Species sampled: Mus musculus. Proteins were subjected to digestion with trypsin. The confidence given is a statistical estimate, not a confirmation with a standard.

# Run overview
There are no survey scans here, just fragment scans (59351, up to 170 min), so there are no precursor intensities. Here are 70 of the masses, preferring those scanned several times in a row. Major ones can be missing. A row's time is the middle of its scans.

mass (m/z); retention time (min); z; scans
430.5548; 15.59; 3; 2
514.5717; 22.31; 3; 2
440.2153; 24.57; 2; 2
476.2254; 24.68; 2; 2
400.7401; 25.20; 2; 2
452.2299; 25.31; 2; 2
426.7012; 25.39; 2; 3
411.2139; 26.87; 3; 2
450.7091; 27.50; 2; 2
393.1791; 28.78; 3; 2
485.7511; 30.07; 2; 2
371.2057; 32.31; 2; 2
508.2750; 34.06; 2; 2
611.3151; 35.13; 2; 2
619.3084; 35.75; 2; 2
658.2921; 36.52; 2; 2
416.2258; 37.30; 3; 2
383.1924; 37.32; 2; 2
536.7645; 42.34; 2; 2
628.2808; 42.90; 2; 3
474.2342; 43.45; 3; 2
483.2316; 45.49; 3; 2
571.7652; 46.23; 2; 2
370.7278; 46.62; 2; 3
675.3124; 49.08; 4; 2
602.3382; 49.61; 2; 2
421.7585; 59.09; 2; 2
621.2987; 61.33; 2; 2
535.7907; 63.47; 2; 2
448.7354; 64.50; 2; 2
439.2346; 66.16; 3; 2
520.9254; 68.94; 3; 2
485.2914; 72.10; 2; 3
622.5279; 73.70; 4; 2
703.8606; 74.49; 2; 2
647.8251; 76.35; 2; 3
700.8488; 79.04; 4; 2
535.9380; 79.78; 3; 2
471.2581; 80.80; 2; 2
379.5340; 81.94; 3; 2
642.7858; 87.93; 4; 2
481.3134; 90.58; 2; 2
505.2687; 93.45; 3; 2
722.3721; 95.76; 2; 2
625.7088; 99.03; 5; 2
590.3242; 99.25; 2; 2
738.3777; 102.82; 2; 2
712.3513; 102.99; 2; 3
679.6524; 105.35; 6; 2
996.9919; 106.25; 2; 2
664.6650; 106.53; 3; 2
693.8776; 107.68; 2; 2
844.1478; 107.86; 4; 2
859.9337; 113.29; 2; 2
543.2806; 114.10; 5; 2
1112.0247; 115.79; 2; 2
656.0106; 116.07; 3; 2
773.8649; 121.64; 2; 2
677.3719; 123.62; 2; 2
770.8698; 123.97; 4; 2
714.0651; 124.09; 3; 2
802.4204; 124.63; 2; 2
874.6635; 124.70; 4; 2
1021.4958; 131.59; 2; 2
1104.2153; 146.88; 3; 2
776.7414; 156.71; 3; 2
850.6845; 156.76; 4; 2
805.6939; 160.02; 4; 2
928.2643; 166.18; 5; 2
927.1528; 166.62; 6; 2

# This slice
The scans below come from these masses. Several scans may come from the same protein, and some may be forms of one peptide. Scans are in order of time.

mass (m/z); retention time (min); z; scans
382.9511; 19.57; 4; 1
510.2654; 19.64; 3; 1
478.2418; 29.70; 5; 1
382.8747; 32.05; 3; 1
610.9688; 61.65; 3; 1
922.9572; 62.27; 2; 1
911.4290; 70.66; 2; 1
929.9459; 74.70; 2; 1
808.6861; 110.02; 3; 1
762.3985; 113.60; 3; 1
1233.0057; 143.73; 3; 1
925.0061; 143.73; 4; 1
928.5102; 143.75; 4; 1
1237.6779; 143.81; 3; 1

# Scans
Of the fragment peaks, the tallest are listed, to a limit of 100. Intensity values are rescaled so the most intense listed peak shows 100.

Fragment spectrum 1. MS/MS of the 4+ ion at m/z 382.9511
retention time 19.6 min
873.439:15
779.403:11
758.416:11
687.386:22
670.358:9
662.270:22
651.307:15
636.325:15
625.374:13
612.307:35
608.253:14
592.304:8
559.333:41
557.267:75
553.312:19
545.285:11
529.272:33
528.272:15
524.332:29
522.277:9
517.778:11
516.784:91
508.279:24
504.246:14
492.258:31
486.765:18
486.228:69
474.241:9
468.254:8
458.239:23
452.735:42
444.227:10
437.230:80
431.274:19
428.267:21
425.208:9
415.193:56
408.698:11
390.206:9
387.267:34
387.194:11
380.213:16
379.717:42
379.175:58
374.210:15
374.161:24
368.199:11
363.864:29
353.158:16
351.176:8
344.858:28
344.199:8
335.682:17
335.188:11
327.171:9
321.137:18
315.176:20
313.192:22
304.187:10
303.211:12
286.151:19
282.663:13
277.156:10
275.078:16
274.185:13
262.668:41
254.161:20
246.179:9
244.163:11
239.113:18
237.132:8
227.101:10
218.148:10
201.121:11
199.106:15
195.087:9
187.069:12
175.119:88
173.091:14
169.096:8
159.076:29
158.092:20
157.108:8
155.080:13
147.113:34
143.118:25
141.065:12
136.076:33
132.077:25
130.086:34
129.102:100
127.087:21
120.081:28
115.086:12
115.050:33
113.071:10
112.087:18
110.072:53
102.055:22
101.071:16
Fragment matches: {"101.071": "Q immonium", "102.055": "E immonium", "112.087": "R-NH3 immonium", "157.108": "y1-H2O", "158.092": "y1-NH3", "175.119": "y1", "286.151": "b2", "303.211": "y2", "335.682": "y5-NH3^2", "344.199": "y5^2", "379.717": "y6^2", "387.194": "a3", "415.193": "b3", "431.274": "y3", "437.230": "y7^2", "458.239": "y12^3", "486.228": "b4", "486.765": "y8^2", "522.277": "y9^2", "529.272": "a5", "557.267": "b5", "559.333": "y4", "670.358": "y5-NH3", "687.386": "y5", "758.416": "y6", "873.439": "y7"}
Candidate: REEAAVDAQQQKR [0.99]

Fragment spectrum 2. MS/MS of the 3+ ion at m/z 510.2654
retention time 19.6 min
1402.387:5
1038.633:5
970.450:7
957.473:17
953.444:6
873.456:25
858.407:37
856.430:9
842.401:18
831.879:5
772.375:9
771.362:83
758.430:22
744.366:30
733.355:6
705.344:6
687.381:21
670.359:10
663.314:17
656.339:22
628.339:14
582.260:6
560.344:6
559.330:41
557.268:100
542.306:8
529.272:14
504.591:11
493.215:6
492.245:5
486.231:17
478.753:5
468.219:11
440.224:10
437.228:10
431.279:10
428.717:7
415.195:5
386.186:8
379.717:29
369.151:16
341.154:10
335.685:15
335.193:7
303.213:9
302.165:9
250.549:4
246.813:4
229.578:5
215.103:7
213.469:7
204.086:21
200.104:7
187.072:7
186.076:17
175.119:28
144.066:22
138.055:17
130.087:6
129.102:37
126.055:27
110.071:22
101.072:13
The same neutral mass as scan 1, at another charge and at about the same time. The peaks in common include scan 1's y2, y3, y4, y5, y6, y6^2, y7 and y7^2.
Fragment matches: {"101.072": "Q immonium", "175.119": "y1", "187.072": "internal-DA", "200.104": "internal-AQ", "215.103": "internal-VD", "303.213": "y2", "335.685": "y5-NH3^2", "379.717": "y6^2", "386.186": "b7^2", "415.195": "b3", "428.717": "y7-NH3^2", "431.279": "y3", "437.228": "y7^2", "468.219": "b4-H2O", "486.231": "b4", "504.591": "prec-NH3^3", "529.272": "a5", "542.306": "y4-NH3", "557.268": "b5", "559.330": "y4", "628.339": "a6", "656.339": "b6", "670.359": "y5-NH3", "687.381": "y5", "758.430": "y6", "771.362": "b7", "842.401": "b8", "856.430": "y7-NH3", "873.456": "y7", "953.444": "b9-NH3", "970.450": "b9"}
Candidate: REEAAVDAQQQKR [0.99]

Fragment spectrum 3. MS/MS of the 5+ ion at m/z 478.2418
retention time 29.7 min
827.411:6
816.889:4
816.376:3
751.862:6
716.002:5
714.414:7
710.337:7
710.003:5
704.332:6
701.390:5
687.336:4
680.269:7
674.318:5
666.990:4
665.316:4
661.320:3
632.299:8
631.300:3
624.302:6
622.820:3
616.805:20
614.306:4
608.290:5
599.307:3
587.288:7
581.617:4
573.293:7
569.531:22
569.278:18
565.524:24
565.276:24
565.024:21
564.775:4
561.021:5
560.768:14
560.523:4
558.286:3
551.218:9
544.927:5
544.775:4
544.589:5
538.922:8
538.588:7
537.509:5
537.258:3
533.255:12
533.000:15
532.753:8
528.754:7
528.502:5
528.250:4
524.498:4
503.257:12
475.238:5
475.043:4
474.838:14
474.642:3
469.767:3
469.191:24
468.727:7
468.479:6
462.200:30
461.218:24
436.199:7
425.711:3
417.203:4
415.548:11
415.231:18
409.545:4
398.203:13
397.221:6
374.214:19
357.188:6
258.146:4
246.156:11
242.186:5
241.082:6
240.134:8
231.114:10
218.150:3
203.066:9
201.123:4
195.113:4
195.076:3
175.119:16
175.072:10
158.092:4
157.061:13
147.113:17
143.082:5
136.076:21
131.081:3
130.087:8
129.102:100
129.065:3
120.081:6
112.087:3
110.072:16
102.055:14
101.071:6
Fragment matches: no ion series assigned
Candidate: unassigned

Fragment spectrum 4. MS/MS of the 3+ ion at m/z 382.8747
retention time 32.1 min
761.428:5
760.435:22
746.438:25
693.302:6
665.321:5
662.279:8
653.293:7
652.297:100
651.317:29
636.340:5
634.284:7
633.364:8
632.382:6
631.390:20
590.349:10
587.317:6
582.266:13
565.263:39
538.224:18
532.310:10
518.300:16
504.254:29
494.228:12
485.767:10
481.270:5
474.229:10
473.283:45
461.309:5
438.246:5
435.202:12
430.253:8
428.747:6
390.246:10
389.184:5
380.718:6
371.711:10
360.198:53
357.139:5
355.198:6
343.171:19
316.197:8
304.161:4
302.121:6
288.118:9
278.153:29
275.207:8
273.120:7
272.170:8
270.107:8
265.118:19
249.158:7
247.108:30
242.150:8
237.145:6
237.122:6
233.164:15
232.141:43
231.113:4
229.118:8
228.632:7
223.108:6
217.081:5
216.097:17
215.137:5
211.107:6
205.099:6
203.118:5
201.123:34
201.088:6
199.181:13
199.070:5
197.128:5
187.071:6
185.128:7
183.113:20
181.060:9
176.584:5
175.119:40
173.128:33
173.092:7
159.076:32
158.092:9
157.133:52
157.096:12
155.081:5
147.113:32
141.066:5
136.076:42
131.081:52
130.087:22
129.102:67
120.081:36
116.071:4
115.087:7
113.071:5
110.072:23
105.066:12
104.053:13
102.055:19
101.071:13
Fragment matches: {"101.071": "Q immonium", "102.055": "E immonium", "131.081": "a2", "141.066": "b2-H2O", "158.092": "y1-NH3", "159.076": "b2", "175.119": "y1", "270.107": "b3-H2O", "288.118": "b3", "316.197": "y5^2", "371.711": "y6-H2O^2", "380.718": "y6^2", "390.246": "y3", "430.253": "y7^2", "485.767": "y8-H2O^2", "518.300": "y4", "631.390": "y5", "760.435": "y6"}
Candidate: SAEVELQSKR [0.99]

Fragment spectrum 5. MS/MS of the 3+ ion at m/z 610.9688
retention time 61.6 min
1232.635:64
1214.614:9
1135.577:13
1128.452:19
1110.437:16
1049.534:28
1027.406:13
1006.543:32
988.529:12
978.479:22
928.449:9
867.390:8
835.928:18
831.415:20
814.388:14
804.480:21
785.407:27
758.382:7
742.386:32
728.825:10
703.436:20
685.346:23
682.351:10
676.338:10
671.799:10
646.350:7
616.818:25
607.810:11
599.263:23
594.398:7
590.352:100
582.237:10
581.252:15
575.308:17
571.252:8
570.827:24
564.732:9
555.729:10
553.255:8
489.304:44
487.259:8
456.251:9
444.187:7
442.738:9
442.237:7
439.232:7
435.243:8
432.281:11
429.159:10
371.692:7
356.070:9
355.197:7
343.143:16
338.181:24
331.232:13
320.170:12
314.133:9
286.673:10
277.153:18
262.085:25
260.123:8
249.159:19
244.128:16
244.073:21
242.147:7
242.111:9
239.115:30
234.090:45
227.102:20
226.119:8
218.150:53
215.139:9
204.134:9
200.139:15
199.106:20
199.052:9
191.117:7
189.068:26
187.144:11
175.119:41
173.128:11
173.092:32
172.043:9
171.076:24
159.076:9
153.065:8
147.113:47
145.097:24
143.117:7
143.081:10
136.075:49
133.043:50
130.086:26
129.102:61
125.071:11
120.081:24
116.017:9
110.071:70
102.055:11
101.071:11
Fragment matches: {"102.055": "E immonium", "110.071": "H immonium", "129.102": "y1-H2O", "130.086": "y1-NH3", "133.043": "a1", "147.113": "y1", "159.076": "internal-TG", "187.144": "internal-TL-CO", "199.106": "internal-PE-CO", "200.139": "y2-H2O", "215.139": "internal-TL", "218.150": "y2", "227.102": "internal-PE", "234.090": "a2", "239.115": "internal-TH", "242.111": "internal-TGT-H2O", "244.073": "b2-H2O", "260.123": "internal-TGT", "262.085": "b2", "286.673": "y6-H2O^2", "314.133": "internal-PES", "320.170": "internal-VTH-H2O", "331.232": "y3", "338.181": "internal-VTH", "343.143": "b3-H2O", "429.159": "internal-PESD", "432.281": "y4", "439.232": "internal-TVTH", "444.187": "b4-H2O", "489.304": "y5", "555.729": "b10-H2O^2", "564.732": "b10^2", "581.252": "b5-H2O", "590.352": "y6", "599.263": "b5", "607.810": "y12-H2O^2", "616.818": "y12^2", "671.799": "b12^2", "676.338": "y13-H2O^2", "685.346": "y13^2", "703.436": "y7", "785.407": "y15^2", "804.480": "y8", "835.928": "y16^2", "988.529": "y10-H2O", "1006.543": "y10", "1027.406": "b9", "1110.437": "b10-H2O", "1128.452": "b10", "1135.577": "y11", "1214.614": "y12-H2O", "1232.635": "y12"}
Candidate: C[+57.0215]TVTHPESDTLTGTIAK [0.99]

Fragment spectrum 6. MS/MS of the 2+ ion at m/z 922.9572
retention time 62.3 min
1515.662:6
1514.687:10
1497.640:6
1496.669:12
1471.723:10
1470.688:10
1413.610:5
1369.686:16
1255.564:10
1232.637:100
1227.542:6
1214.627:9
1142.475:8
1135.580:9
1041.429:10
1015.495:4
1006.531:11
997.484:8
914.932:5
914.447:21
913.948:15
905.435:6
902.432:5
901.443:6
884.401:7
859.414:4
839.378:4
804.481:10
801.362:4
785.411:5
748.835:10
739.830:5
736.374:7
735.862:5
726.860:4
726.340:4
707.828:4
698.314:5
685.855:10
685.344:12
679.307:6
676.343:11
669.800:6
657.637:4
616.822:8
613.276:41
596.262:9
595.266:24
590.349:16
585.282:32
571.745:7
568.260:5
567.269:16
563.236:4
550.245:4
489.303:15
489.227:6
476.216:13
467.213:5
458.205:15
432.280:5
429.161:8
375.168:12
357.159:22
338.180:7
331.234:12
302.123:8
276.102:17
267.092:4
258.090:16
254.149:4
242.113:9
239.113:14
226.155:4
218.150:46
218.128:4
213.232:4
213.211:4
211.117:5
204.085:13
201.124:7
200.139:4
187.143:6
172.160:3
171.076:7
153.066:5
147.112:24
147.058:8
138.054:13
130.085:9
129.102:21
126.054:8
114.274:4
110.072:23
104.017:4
Compared with scan 5, the neutral mass is about 14.02 Da heavier. Shared peaks include that scan's y6, y8, y10, y11, y12, y12^2, y13^2 and y15^2. Moved by the same mass, divided by the ion's charge: that scan's b2 to 276.102, b5 to 613.276, b9 to 1041.429, b10 to 1142.475, b10^2 to 571.745.
Fragment matches: {"110.072": "H immonium", "129.102": "y1-H2O", "130.085": "y1-NH3", "147.058": "a1", "147.112": "y1", "200.139": "y2-H2O", "201.124": "y2-NH3", "211.117": "internal-TH-CO", "218.150": "y2", "239.113": "internal-TH", "258.090": "b2-H2O", "276.102": "b2", "331.234": "y3", "338.180": "internal-VTH", "357.159": "b3-H2O", "375.168": "b3", "429.161": "internal-PESD", "432.280": "y4", "458.205": "b4-H2O", "476.216": "b4", "489.303": "y5", "571.745": "b10^2", "585.282": "a5", "590.349": "y6", "595.266": "b5-H2O", "613.276": "b5", "616.822": "y12^2", "669.800": "b12-H2O^2", "676.343": "y13-H2O^2", "685.344": "y13^2", "698.314": "b13-H2O^2", "726.860": "y14-H2O^2", "748.835": "b14-H2O^2", "785.411": "y15^2", "804.481": "y8", "839.378": "b7", "913.948": "prec-H2O^2", "914.447": "prec-NH3^2", "1006.531": "y10", "1041.429": "b9", "1135.580": "y11", "1142.475": "b10", "1214.627": "y12-H2O", "1232.637": "y12", "1255.564": "b11", "1369.686": "y13", "1413.610": "b13", "1496.669": "b14-H2O", "1514.687": "b14"}
Candidate: C[+71.0371]TVTHPESDTLTGTIAK [0.75]

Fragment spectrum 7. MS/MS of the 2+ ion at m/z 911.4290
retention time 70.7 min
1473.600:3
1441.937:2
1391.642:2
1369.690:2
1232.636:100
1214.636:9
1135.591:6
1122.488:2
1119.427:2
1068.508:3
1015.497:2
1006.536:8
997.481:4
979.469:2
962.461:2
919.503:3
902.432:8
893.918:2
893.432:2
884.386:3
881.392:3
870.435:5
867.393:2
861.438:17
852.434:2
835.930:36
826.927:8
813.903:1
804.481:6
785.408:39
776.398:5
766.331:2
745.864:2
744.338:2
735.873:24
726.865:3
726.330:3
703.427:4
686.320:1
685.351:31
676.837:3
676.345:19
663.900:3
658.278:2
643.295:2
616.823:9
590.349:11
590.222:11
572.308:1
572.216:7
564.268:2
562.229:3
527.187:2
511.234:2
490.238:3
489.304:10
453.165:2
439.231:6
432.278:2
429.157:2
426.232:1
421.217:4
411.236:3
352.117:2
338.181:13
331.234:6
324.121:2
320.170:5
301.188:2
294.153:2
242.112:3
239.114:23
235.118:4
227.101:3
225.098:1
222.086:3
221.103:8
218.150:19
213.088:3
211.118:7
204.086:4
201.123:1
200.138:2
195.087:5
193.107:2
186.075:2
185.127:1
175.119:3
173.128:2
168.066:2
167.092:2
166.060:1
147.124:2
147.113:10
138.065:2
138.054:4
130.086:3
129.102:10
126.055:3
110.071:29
Against scan 5, this peptide measures about 9.04 Da lighter. The peaks in common include scan 5's y8, y10, y11, y12, y12^2, y13^2, y15^2 and y16^2. Shifted by that mass: that scan's b5 to 590.222, b10 to 1119.427.
Fragment matches: {"110.071": "H immonium", "129.102": "y1-H2O", "130.086": "y1-NH3", "147.113": "y1", "185.127": "internal-IA", "200.138": "y2-H2O", "201.123": "y2-NH3", "211.118": "internal-TH-CO", "218.150": "y2", "221.103": "internal-TH-H2O", "227.101": "internal-PE", "235.118": "internal-HP", "239.114": "internal-TH", "320.170": "internal-VTH-H2O", "324.121": "a3", "331.234": "y3", "338.181": "internal-VTH", "352.117": "b3", "432.278": "y4", "439.231": "internal-TVTH", "453.165": "b4", "489.304": "y5", "562.229": "a5", "572.216": "b5-H2O", "590.222": "b5", "590.349": "y6", "616.823": "y12^2", "643.295": "internal-PESDTL", "658.278": "b12-H2O^2", "676.345": "y13-H2O^2", "676.837": "y13-NH3^2", "685.351": "y13^2", "703.427": "y7", "726.865": "y14-H2O^2", "735.873": "y14^2", "776.398": "y15-H2O^2", "785.408": "y15^2", "804.481": "y8", "826.927": "y16-H2O^2", "835.930": "y16^2", "902.432": "prec-H2O^2", "919.503": "y9", "1006.536": "y10", "1119.427": "b10", "1135.591": "y11", "1214.636": "y12-H2O", "1232.636": "y12", "1369.690": "y13", "1473.600": "b14-H2O"}
Candidate: C[+47.9847]TVTHPESDTLTGTIAK [0.90]

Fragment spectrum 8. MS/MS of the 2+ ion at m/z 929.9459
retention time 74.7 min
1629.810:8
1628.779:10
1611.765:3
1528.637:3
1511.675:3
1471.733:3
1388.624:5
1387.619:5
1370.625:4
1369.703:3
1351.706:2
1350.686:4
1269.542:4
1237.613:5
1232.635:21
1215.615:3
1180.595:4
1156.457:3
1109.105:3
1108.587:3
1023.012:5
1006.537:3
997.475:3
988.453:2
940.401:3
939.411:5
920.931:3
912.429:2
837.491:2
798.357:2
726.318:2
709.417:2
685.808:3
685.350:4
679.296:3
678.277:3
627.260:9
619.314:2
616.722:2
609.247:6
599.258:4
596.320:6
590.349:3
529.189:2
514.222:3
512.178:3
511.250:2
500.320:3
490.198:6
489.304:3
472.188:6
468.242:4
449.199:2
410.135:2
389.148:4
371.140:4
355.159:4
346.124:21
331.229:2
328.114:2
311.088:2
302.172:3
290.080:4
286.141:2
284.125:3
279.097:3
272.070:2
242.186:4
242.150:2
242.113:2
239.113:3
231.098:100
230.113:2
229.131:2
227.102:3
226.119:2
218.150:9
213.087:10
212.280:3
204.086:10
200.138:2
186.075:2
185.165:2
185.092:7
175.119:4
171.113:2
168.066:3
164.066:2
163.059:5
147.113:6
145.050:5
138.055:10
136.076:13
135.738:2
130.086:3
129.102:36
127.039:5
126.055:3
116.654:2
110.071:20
Relative to scan 5, this peptide measures about 27.99 Da heavier. Shared peaks include scan 5's y1, y2, y3, y5, y6, y10, y12 and y13^2. Shifted by that mass, divided by the ion's charge: scan 5's b2 to 290.080, b5 to 627.260, b10 to 1156.457, b12^2 to 685.808.
Fragment matches: {"110.071": "H immonium", "129.102": "y1-H2O", "130.086": "y1-NH3", "147.113": "y1", "200.138": "y2-H2O", "218.150": "y2", "272.070": "b2-H2O", "290.080": "b2", "302.172": "internal-TVT", "331.229": "y3", "371.140": "b3-H2O", "389.148": "b3", "472.188": "b4-H2O", "489.304": "y5", "490.198": "b4", "590.349": "y6", "599.258": "a5", "609.247": "b5-H2O", "627.260": "b5", "685.350": "y13^2", "685.808": "b12^2", "920.931": "prec-H2O^2", "1006.537": "y10", "1156.457": "b10", "1215.615": "y12-NH3", "1232.635": "y12", "1269.542": "b11", "1369.703": "y13", "1528.637": "b14"}
Candidate: [+27.9949]-C[+57.0215]TVTHPESDTLTGTIAK [0.70]; C[+57.0215]T[+27.9949]VTHPESDTLTGTIAK [0.20]
The peaks do not settle the modification site.

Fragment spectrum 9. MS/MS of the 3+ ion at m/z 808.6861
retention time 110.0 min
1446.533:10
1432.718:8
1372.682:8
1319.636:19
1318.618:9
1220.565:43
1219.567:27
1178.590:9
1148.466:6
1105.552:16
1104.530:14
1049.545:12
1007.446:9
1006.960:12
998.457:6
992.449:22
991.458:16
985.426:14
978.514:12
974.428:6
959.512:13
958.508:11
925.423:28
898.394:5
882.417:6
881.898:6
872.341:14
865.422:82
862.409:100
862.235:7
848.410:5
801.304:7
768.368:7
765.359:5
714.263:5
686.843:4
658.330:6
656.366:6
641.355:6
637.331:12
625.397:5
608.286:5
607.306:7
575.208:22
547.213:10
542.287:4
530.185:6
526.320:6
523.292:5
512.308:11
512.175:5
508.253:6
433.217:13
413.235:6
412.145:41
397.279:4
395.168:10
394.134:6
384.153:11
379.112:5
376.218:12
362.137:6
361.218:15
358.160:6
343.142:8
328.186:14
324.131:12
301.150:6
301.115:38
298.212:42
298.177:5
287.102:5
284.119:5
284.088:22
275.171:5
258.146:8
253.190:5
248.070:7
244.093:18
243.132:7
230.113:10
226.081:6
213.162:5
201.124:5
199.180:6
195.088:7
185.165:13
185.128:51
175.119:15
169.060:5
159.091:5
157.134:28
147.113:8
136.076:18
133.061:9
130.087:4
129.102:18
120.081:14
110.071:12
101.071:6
Fragment matches: {"101.071": "Q immonium", "110.071": "H immonium", "120.081": "F immonium", "129.102": "y1-H2O", "130.087": "y1-NH3", "136.076": "Y immonium", "147.113": "y1", "169.060": "b2", "258.146": "y2-NH3", "275.171": "y2", "284.088": "b3", "301.115": "internal-GDQ", "324.131": "internal-GHE", "343.142": "internal-PMN", "376.218": "y3", "379.112": "internal-SC[+57.0215]M", "384.153": "a4", "394.134": "b4-H2O", "395.168": "internal-GHEA", "412.145": "b4", "433.217": "y7^2", "523.292": "y4", "547.213": "a5", "575.208": "b5", "637.331": "y5", "658.330": "y11^2", "686.843": "y12^2", "768.368": "y6", "848.410": "y7-NH3", "865.422": "y7", "881.898": "y15^2", "925.423": "y16^2", "978.514": "y8", "998.457": "y17-NH3^2", "1006.960": "y17^2", "1049.545": "y9", "1178.590": "y10", "1372.682": "y12", "1446.533": "b13"}
Candidate: [-17.0265]-QGDQYSC[+57.0215]MVGHEALPMNFTQK [0.99]

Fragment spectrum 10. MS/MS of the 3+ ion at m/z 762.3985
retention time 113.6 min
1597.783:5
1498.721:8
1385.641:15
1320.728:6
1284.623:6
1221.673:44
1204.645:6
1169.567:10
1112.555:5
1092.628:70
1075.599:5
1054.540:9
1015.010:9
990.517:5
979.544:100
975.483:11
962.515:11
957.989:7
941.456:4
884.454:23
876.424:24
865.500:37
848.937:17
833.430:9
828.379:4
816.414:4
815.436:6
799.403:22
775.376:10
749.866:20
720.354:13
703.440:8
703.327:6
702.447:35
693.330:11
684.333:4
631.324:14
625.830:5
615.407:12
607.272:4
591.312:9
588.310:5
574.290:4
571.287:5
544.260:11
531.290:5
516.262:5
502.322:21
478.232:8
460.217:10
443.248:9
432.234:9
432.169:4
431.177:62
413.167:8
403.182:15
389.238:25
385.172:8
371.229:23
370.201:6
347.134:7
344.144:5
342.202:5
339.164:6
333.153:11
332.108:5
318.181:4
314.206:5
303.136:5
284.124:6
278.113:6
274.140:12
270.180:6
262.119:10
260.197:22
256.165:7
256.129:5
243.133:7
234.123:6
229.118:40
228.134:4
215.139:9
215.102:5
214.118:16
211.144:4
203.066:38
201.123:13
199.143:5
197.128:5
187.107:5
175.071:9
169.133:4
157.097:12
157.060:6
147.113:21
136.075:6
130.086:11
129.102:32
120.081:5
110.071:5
Fragment matches: no ion series assigned
Candidate: none found
A peptide near this m/z would explain some peaks: SDVEINYSLIEIK (2+, m/z 761.90): y1 147.113, b2 203.066, y2 260.197, y3 389.238, b4 431.177, y4 502.322, b5 544.260, y5 615.407, y7 865.500, y8 979.544, y9 1092.628, y10 1221.673

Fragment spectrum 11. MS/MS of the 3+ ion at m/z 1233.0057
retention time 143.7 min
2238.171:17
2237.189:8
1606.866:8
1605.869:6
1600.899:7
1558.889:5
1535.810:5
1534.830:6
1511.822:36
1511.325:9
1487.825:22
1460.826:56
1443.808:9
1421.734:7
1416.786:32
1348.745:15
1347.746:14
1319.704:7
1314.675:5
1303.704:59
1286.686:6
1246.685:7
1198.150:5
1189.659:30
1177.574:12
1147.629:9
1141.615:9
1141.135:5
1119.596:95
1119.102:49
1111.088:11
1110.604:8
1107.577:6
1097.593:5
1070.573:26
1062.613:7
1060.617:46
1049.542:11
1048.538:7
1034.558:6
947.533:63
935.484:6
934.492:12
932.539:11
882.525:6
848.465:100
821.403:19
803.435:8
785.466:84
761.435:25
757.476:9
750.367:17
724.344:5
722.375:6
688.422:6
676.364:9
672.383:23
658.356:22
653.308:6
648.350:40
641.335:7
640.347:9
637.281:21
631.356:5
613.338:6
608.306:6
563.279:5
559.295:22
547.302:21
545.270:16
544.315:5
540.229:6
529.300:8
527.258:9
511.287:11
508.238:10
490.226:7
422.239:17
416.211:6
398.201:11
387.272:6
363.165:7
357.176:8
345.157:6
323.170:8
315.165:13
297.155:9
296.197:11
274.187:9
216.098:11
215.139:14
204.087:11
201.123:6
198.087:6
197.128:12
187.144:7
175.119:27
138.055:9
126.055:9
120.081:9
Fragment matches: {"120.081": "F immonium", "175.119": "y1", "187.144": "a2", "197.128": "b2-H2O", "198.087": "internal-NT-H2O", "201.123": "internal-TV", "215.139": "b2", "216.098": "internal-NT", "274.187": "y2", "296.197": "b3-H2O", "297.155": "internal-TVN-H2O", "315.165": "internal-TVN", "323.170": "internal-PPQ", "345.157": "internal-NTF-H2O", "357.176": "internal-LNE", "363.165": "internal-NTF", "387.272": "y3", "416.211": "internal-TVNT", "422.239": "internal-PPQV", "508.238": "internal-PPPSE", "511.287": "b5-H2O", "529.300": "b5", "540.229": "internal-PPSEE", "547.302": "y4", "559.295": "internal-PPQVH", "637.281": "internal-PPPSEE", "648.350": "y5", "658.356": "b6-H2O", "672.383": "internal-PPQVHL", "676.364": "b6", "761.435": "y6", "848.465": "y7", "947.533": "y8", "1060.617": "y9", "1070.573": "y19^2", "1097.593": "b10", "1119.102": "y20^2", "1119.596": "y20^2 13C", "1189.659": "y10", "1286.686": "y11-NH3", "1303.704": "y11", "1347.746": "b12", "1348.745": "b12 13C", "1416.786": "y12", "1443.808": "b13-NH3", "1460.826": "b13", "1487.825": "y13", "1511.325": "y27^2", "1600.899": "y14", "2237.189": "y20"}
Candidate: ITVNTFPPQVHLLPPPSEELALNELVSLTC[+57.0215]LVR [0.99]

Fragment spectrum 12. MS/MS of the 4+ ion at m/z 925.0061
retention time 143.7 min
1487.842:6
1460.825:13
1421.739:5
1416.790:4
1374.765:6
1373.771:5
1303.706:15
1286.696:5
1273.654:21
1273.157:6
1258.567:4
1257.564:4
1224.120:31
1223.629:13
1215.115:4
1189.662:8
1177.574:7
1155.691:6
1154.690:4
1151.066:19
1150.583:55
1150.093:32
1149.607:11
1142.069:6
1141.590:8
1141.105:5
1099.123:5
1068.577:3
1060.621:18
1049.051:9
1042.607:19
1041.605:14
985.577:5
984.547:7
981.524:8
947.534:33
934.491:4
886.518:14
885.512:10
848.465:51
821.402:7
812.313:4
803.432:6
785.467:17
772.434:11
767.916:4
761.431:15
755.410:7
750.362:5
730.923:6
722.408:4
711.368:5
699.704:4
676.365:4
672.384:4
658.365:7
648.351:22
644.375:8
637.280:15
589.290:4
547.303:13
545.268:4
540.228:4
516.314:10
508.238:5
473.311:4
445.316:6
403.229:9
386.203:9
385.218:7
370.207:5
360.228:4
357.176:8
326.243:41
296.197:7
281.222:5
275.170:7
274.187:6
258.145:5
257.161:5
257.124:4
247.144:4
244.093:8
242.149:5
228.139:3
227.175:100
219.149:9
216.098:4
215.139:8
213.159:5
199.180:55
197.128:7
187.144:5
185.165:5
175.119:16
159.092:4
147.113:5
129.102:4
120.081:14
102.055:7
Same neutral mass as scan 11, in a different charge state and at about the same time. The peaks in common include scan 11's y6, y7, y8, y9, y10, y11, y12 and y13.
Fragment matches: {"102.055": "E immonium", "120.081": "F immonium", "175.119": "y1", "187.144": "a2", "197.128": "b2-H2O", "215.139": "b2", "257.161": "y2-NH3", "274.187": "y2", "296.197": "b3-H2O", "357.176": "internal-LNE", "508.238": "internal-PPPSE", "540.228": "internal-PPSEE", "547.303": "y4", "637.280": "internal-PPPSEE", "648.351": "y5", "658.365": "b6-H2O", "672.384": "internal-PPQVHL", "676.365": "b6", "722.408": "b13-NH3^2", "730.923": "b13^2", "755.410": "b7-H2O", "761.431": "y6", "848.465": "y7", "947.534": "y8", "1042.607": "y9-H2O", "1049.051": "b19^2", "1060.621": "y9", "1141.105": "b21^2", "1189.662": "y10", "1303.706": "y11", "1416.790": "y12", "1460.825": "b13", "1487.842": "y13"}
Candidate: ITVNTFPPQVHLLPPPSEELALNELVSLTC[+57.0215]LVR [0.99]

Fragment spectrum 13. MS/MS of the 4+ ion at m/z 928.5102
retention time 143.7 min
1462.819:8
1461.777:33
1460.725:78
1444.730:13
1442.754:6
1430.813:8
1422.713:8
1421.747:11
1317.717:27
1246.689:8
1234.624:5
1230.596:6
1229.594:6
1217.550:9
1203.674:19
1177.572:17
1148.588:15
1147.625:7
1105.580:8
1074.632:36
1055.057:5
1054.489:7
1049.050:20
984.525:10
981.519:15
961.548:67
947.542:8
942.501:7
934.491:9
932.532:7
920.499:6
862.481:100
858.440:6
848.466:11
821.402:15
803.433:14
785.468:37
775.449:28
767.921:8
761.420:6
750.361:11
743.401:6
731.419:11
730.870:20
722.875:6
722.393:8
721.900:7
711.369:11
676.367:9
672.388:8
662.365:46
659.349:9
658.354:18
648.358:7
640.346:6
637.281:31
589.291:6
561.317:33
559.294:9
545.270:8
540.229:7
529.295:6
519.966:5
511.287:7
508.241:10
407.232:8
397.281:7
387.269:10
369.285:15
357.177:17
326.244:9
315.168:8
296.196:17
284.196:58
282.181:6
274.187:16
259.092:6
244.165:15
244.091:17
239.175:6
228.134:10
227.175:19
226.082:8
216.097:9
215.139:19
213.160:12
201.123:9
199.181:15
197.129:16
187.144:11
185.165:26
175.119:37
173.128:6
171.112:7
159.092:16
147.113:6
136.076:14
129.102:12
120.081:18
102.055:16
Relative to scan 12, this peptide measures about 14.02 Da heavier. Shared peaks include that scan's b2, b6, b19^2, y1 and y2. Moved by the same mass: scan 12's y4 to 561.317, y5 to 662.365, y6 to 775.449, y7 to 862.481, y8 to 961.548.
Fragment matches: {"102.055": "E immonium", "120.081": "F immonium", "173.128": "internal-TV-CO", "175.119": "y1", "185.165": "internal-LV-CO", "187.144": "a2", "197.129": "b2-H2O", "199.181": "internal-LL-CO", "201.123": "internal-TV", "213.160": "internal-LV", "215.139": "b2", "216.097": "internal-NT", "226.082": "internal-NE-H2O", "227.175": "internal-LL", "228.134": "internal-QV", "244.091": "internal-NE", "259.092": "internal-EE", "274.187": "y2", "296.196": "b3-H2O", "315.168": "internal-TVN", "357.177": "internal-LNE", "387.269": "y3", "508.241": "internal-PPPSE", "511.287": "b5-H2O", "529.295": "b5", "540.229": "internal-PPSEE", "559.294": "internal-PPQVH", "561.317": "y4", "637.281": "internal-PPPSEE", "658.354": "b6-H2O", "662.365": "y5", "676.367": "b6", "775.449": "y6", "862.481": "y7", "961.548": "y8", "984.525": "b18^2", "1049.050": "b19^2", "1074.632": "y9", "1203.674": "y10", "1317.717": "y11", "1430.813": "y12"}
Candidate: ITVNTFPPQVHLLPPPSEELALNELVSLTC[+71.0371]LVR [0.90]

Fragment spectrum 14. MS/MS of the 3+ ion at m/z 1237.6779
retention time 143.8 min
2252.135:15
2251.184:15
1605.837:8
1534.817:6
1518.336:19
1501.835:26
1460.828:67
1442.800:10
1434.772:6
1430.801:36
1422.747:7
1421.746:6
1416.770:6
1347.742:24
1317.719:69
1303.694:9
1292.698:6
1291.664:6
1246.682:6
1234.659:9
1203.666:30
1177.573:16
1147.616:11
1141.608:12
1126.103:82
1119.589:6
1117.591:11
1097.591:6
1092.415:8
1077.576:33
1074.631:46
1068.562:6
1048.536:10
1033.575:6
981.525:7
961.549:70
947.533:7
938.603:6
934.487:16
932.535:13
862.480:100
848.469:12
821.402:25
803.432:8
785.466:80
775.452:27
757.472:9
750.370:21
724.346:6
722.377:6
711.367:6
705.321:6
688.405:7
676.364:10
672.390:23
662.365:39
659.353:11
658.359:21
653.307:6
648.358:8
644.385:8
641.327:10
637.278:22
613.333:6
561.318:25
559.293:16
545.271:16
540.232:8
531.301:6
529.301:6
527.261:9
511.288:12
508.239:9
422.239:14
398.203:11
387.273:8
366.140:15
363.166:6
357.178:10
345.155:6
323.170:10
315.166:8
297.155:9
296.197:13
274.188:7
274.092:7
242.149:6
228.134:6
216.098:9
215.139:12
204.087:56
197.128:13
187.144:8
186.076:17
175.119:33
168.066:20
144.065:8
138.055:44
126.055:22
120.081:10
Same neutral mass as scan 13, in a different charge state and at about the same time. Shared peaks include that scan's y5, y6, y7, y8, y9, y10, y11 and y12.
Fragment matches: {"120.081": "F immonium", "175.119": "y1", "187.144": "a2", "197.128": "b2-H2O", "215.139": "b2", "216.098": "internal-NT", "228.134": "internal-QV", "274.188": "y2", "296.197": "b3-H2O", "297.155": "internal-TVN-H2O", "315.166": "internal-TVN", "323.170": "y5-NH3^2", "345.155": "internal-NTF-H2O", "357.178": "internal-LNE", "363.166": "internal-NTF", "387.273": "y3", "422.239": "internal-PPQV", "508.239": "internal-PPPSE", "511.288": "b5-H2O", "529.301": "b5", "540.232": "internal-PPSEE", "561.318": "y4", "637.278": "internal-PPPSEE", "658.359": "b6-H2O", "662.365": "y5", "676.364": "b6", "775.452": "y6", "862.480": "y7", "961.549": "y8", "1068.562": "y19-H2O^2", "1074.631": "y9", "1077.576": "y19^2", "1097.591": "b10", "1117.591": "y20-NH3^2", "1126.103": "y20^2", "1203.666": "y10", "1234.659": "b11", "1317.719": "y11", "1347.742": "b12", "1416.770": "b26-NH3^2", "1430.801": "y12", "1442.800": "b13-H2O", "1460.828": "b13", "1501.835": "y13", "1518.336": "y27^2", "2251.184": "y20"}
Candidate: ITVNTFPPQVHLLPPPSEELALNELVSLTC[+71.0371]LVR [0.90]

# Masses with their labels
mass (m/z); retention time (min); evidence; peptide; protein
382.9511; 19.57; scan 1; REEAAVDAQQQKR; Plec
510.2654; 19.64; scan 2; REEAAVDAQQQKR; Plec
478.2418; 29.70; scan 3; unlabelled; -
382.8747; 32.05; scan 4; SAEVELQSKR; Plec
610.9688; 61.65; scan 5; C[+57.0215]TVTHPESDTLTGTIAK; Ig-like domain-containing protein (Q9DCD9)
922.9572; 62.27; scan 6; C[+71.0371]TVTHPESDTLTGTIAK (uncertain); Ig-like domain-containing protein (Q9DCD9), if the peptide is right
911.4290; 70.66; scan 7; C[+47.9847]TVTHPESDTLTGTIAK; Ig-like domain-containing protein (Q9DCD9)
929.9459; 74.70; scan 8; [+27.9949]-C[+57.0215]TVTHPESDTLTGTIAK (site uncertain); Ig-like domain-containing protein (Q9DCD9)
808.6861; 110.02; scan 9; [-17.0265]-QGDQYSC[+57.0215]MVGHEALPMNFTQK; Ig-like domain-containing protein (Q9DCD9)
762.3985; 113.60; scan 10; unlabelled; -
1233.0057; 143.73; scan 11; ITVNTFPPQVHLLPPPSEELALNELVSLTC[+57.0215]LVR; Ig-like domain-containing protein (Q9DCD9)
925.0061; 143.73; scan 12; ITVNTFPPQVHLLPPPSEELALNELVSLTC[+57.0215]LVR; Ig-like domain-containing protein (Q9DCD9)
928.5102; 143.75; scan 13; ITVNTFPPQVHLLPPPSEELALNELVSLTC[+71.0371]LVR; Ig-like domain-containing protein (Q9DCD9)
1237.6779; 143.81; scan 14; ITVNTFPPQVHLLPPPSEELALNELVSLTC[+71.0371]LVR; Ig-like domain-containing protein (Q9DCD9)

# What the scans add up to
- Scans 1, 2 and 4: 2 peptides of Plectin (Plec, Q9QXS1). These scans cover residues 1549-1561 and 1718-1727 of its 4691 residues.
- Scans 5, 7, 8, 9, 11, 12, 13 and 14: 3 peptides of Ig-like domain-containing protein (Q9DCD9). These scans cover residues 277-326 and 380-400 of its 426 residues. Scan 6 may belong here too.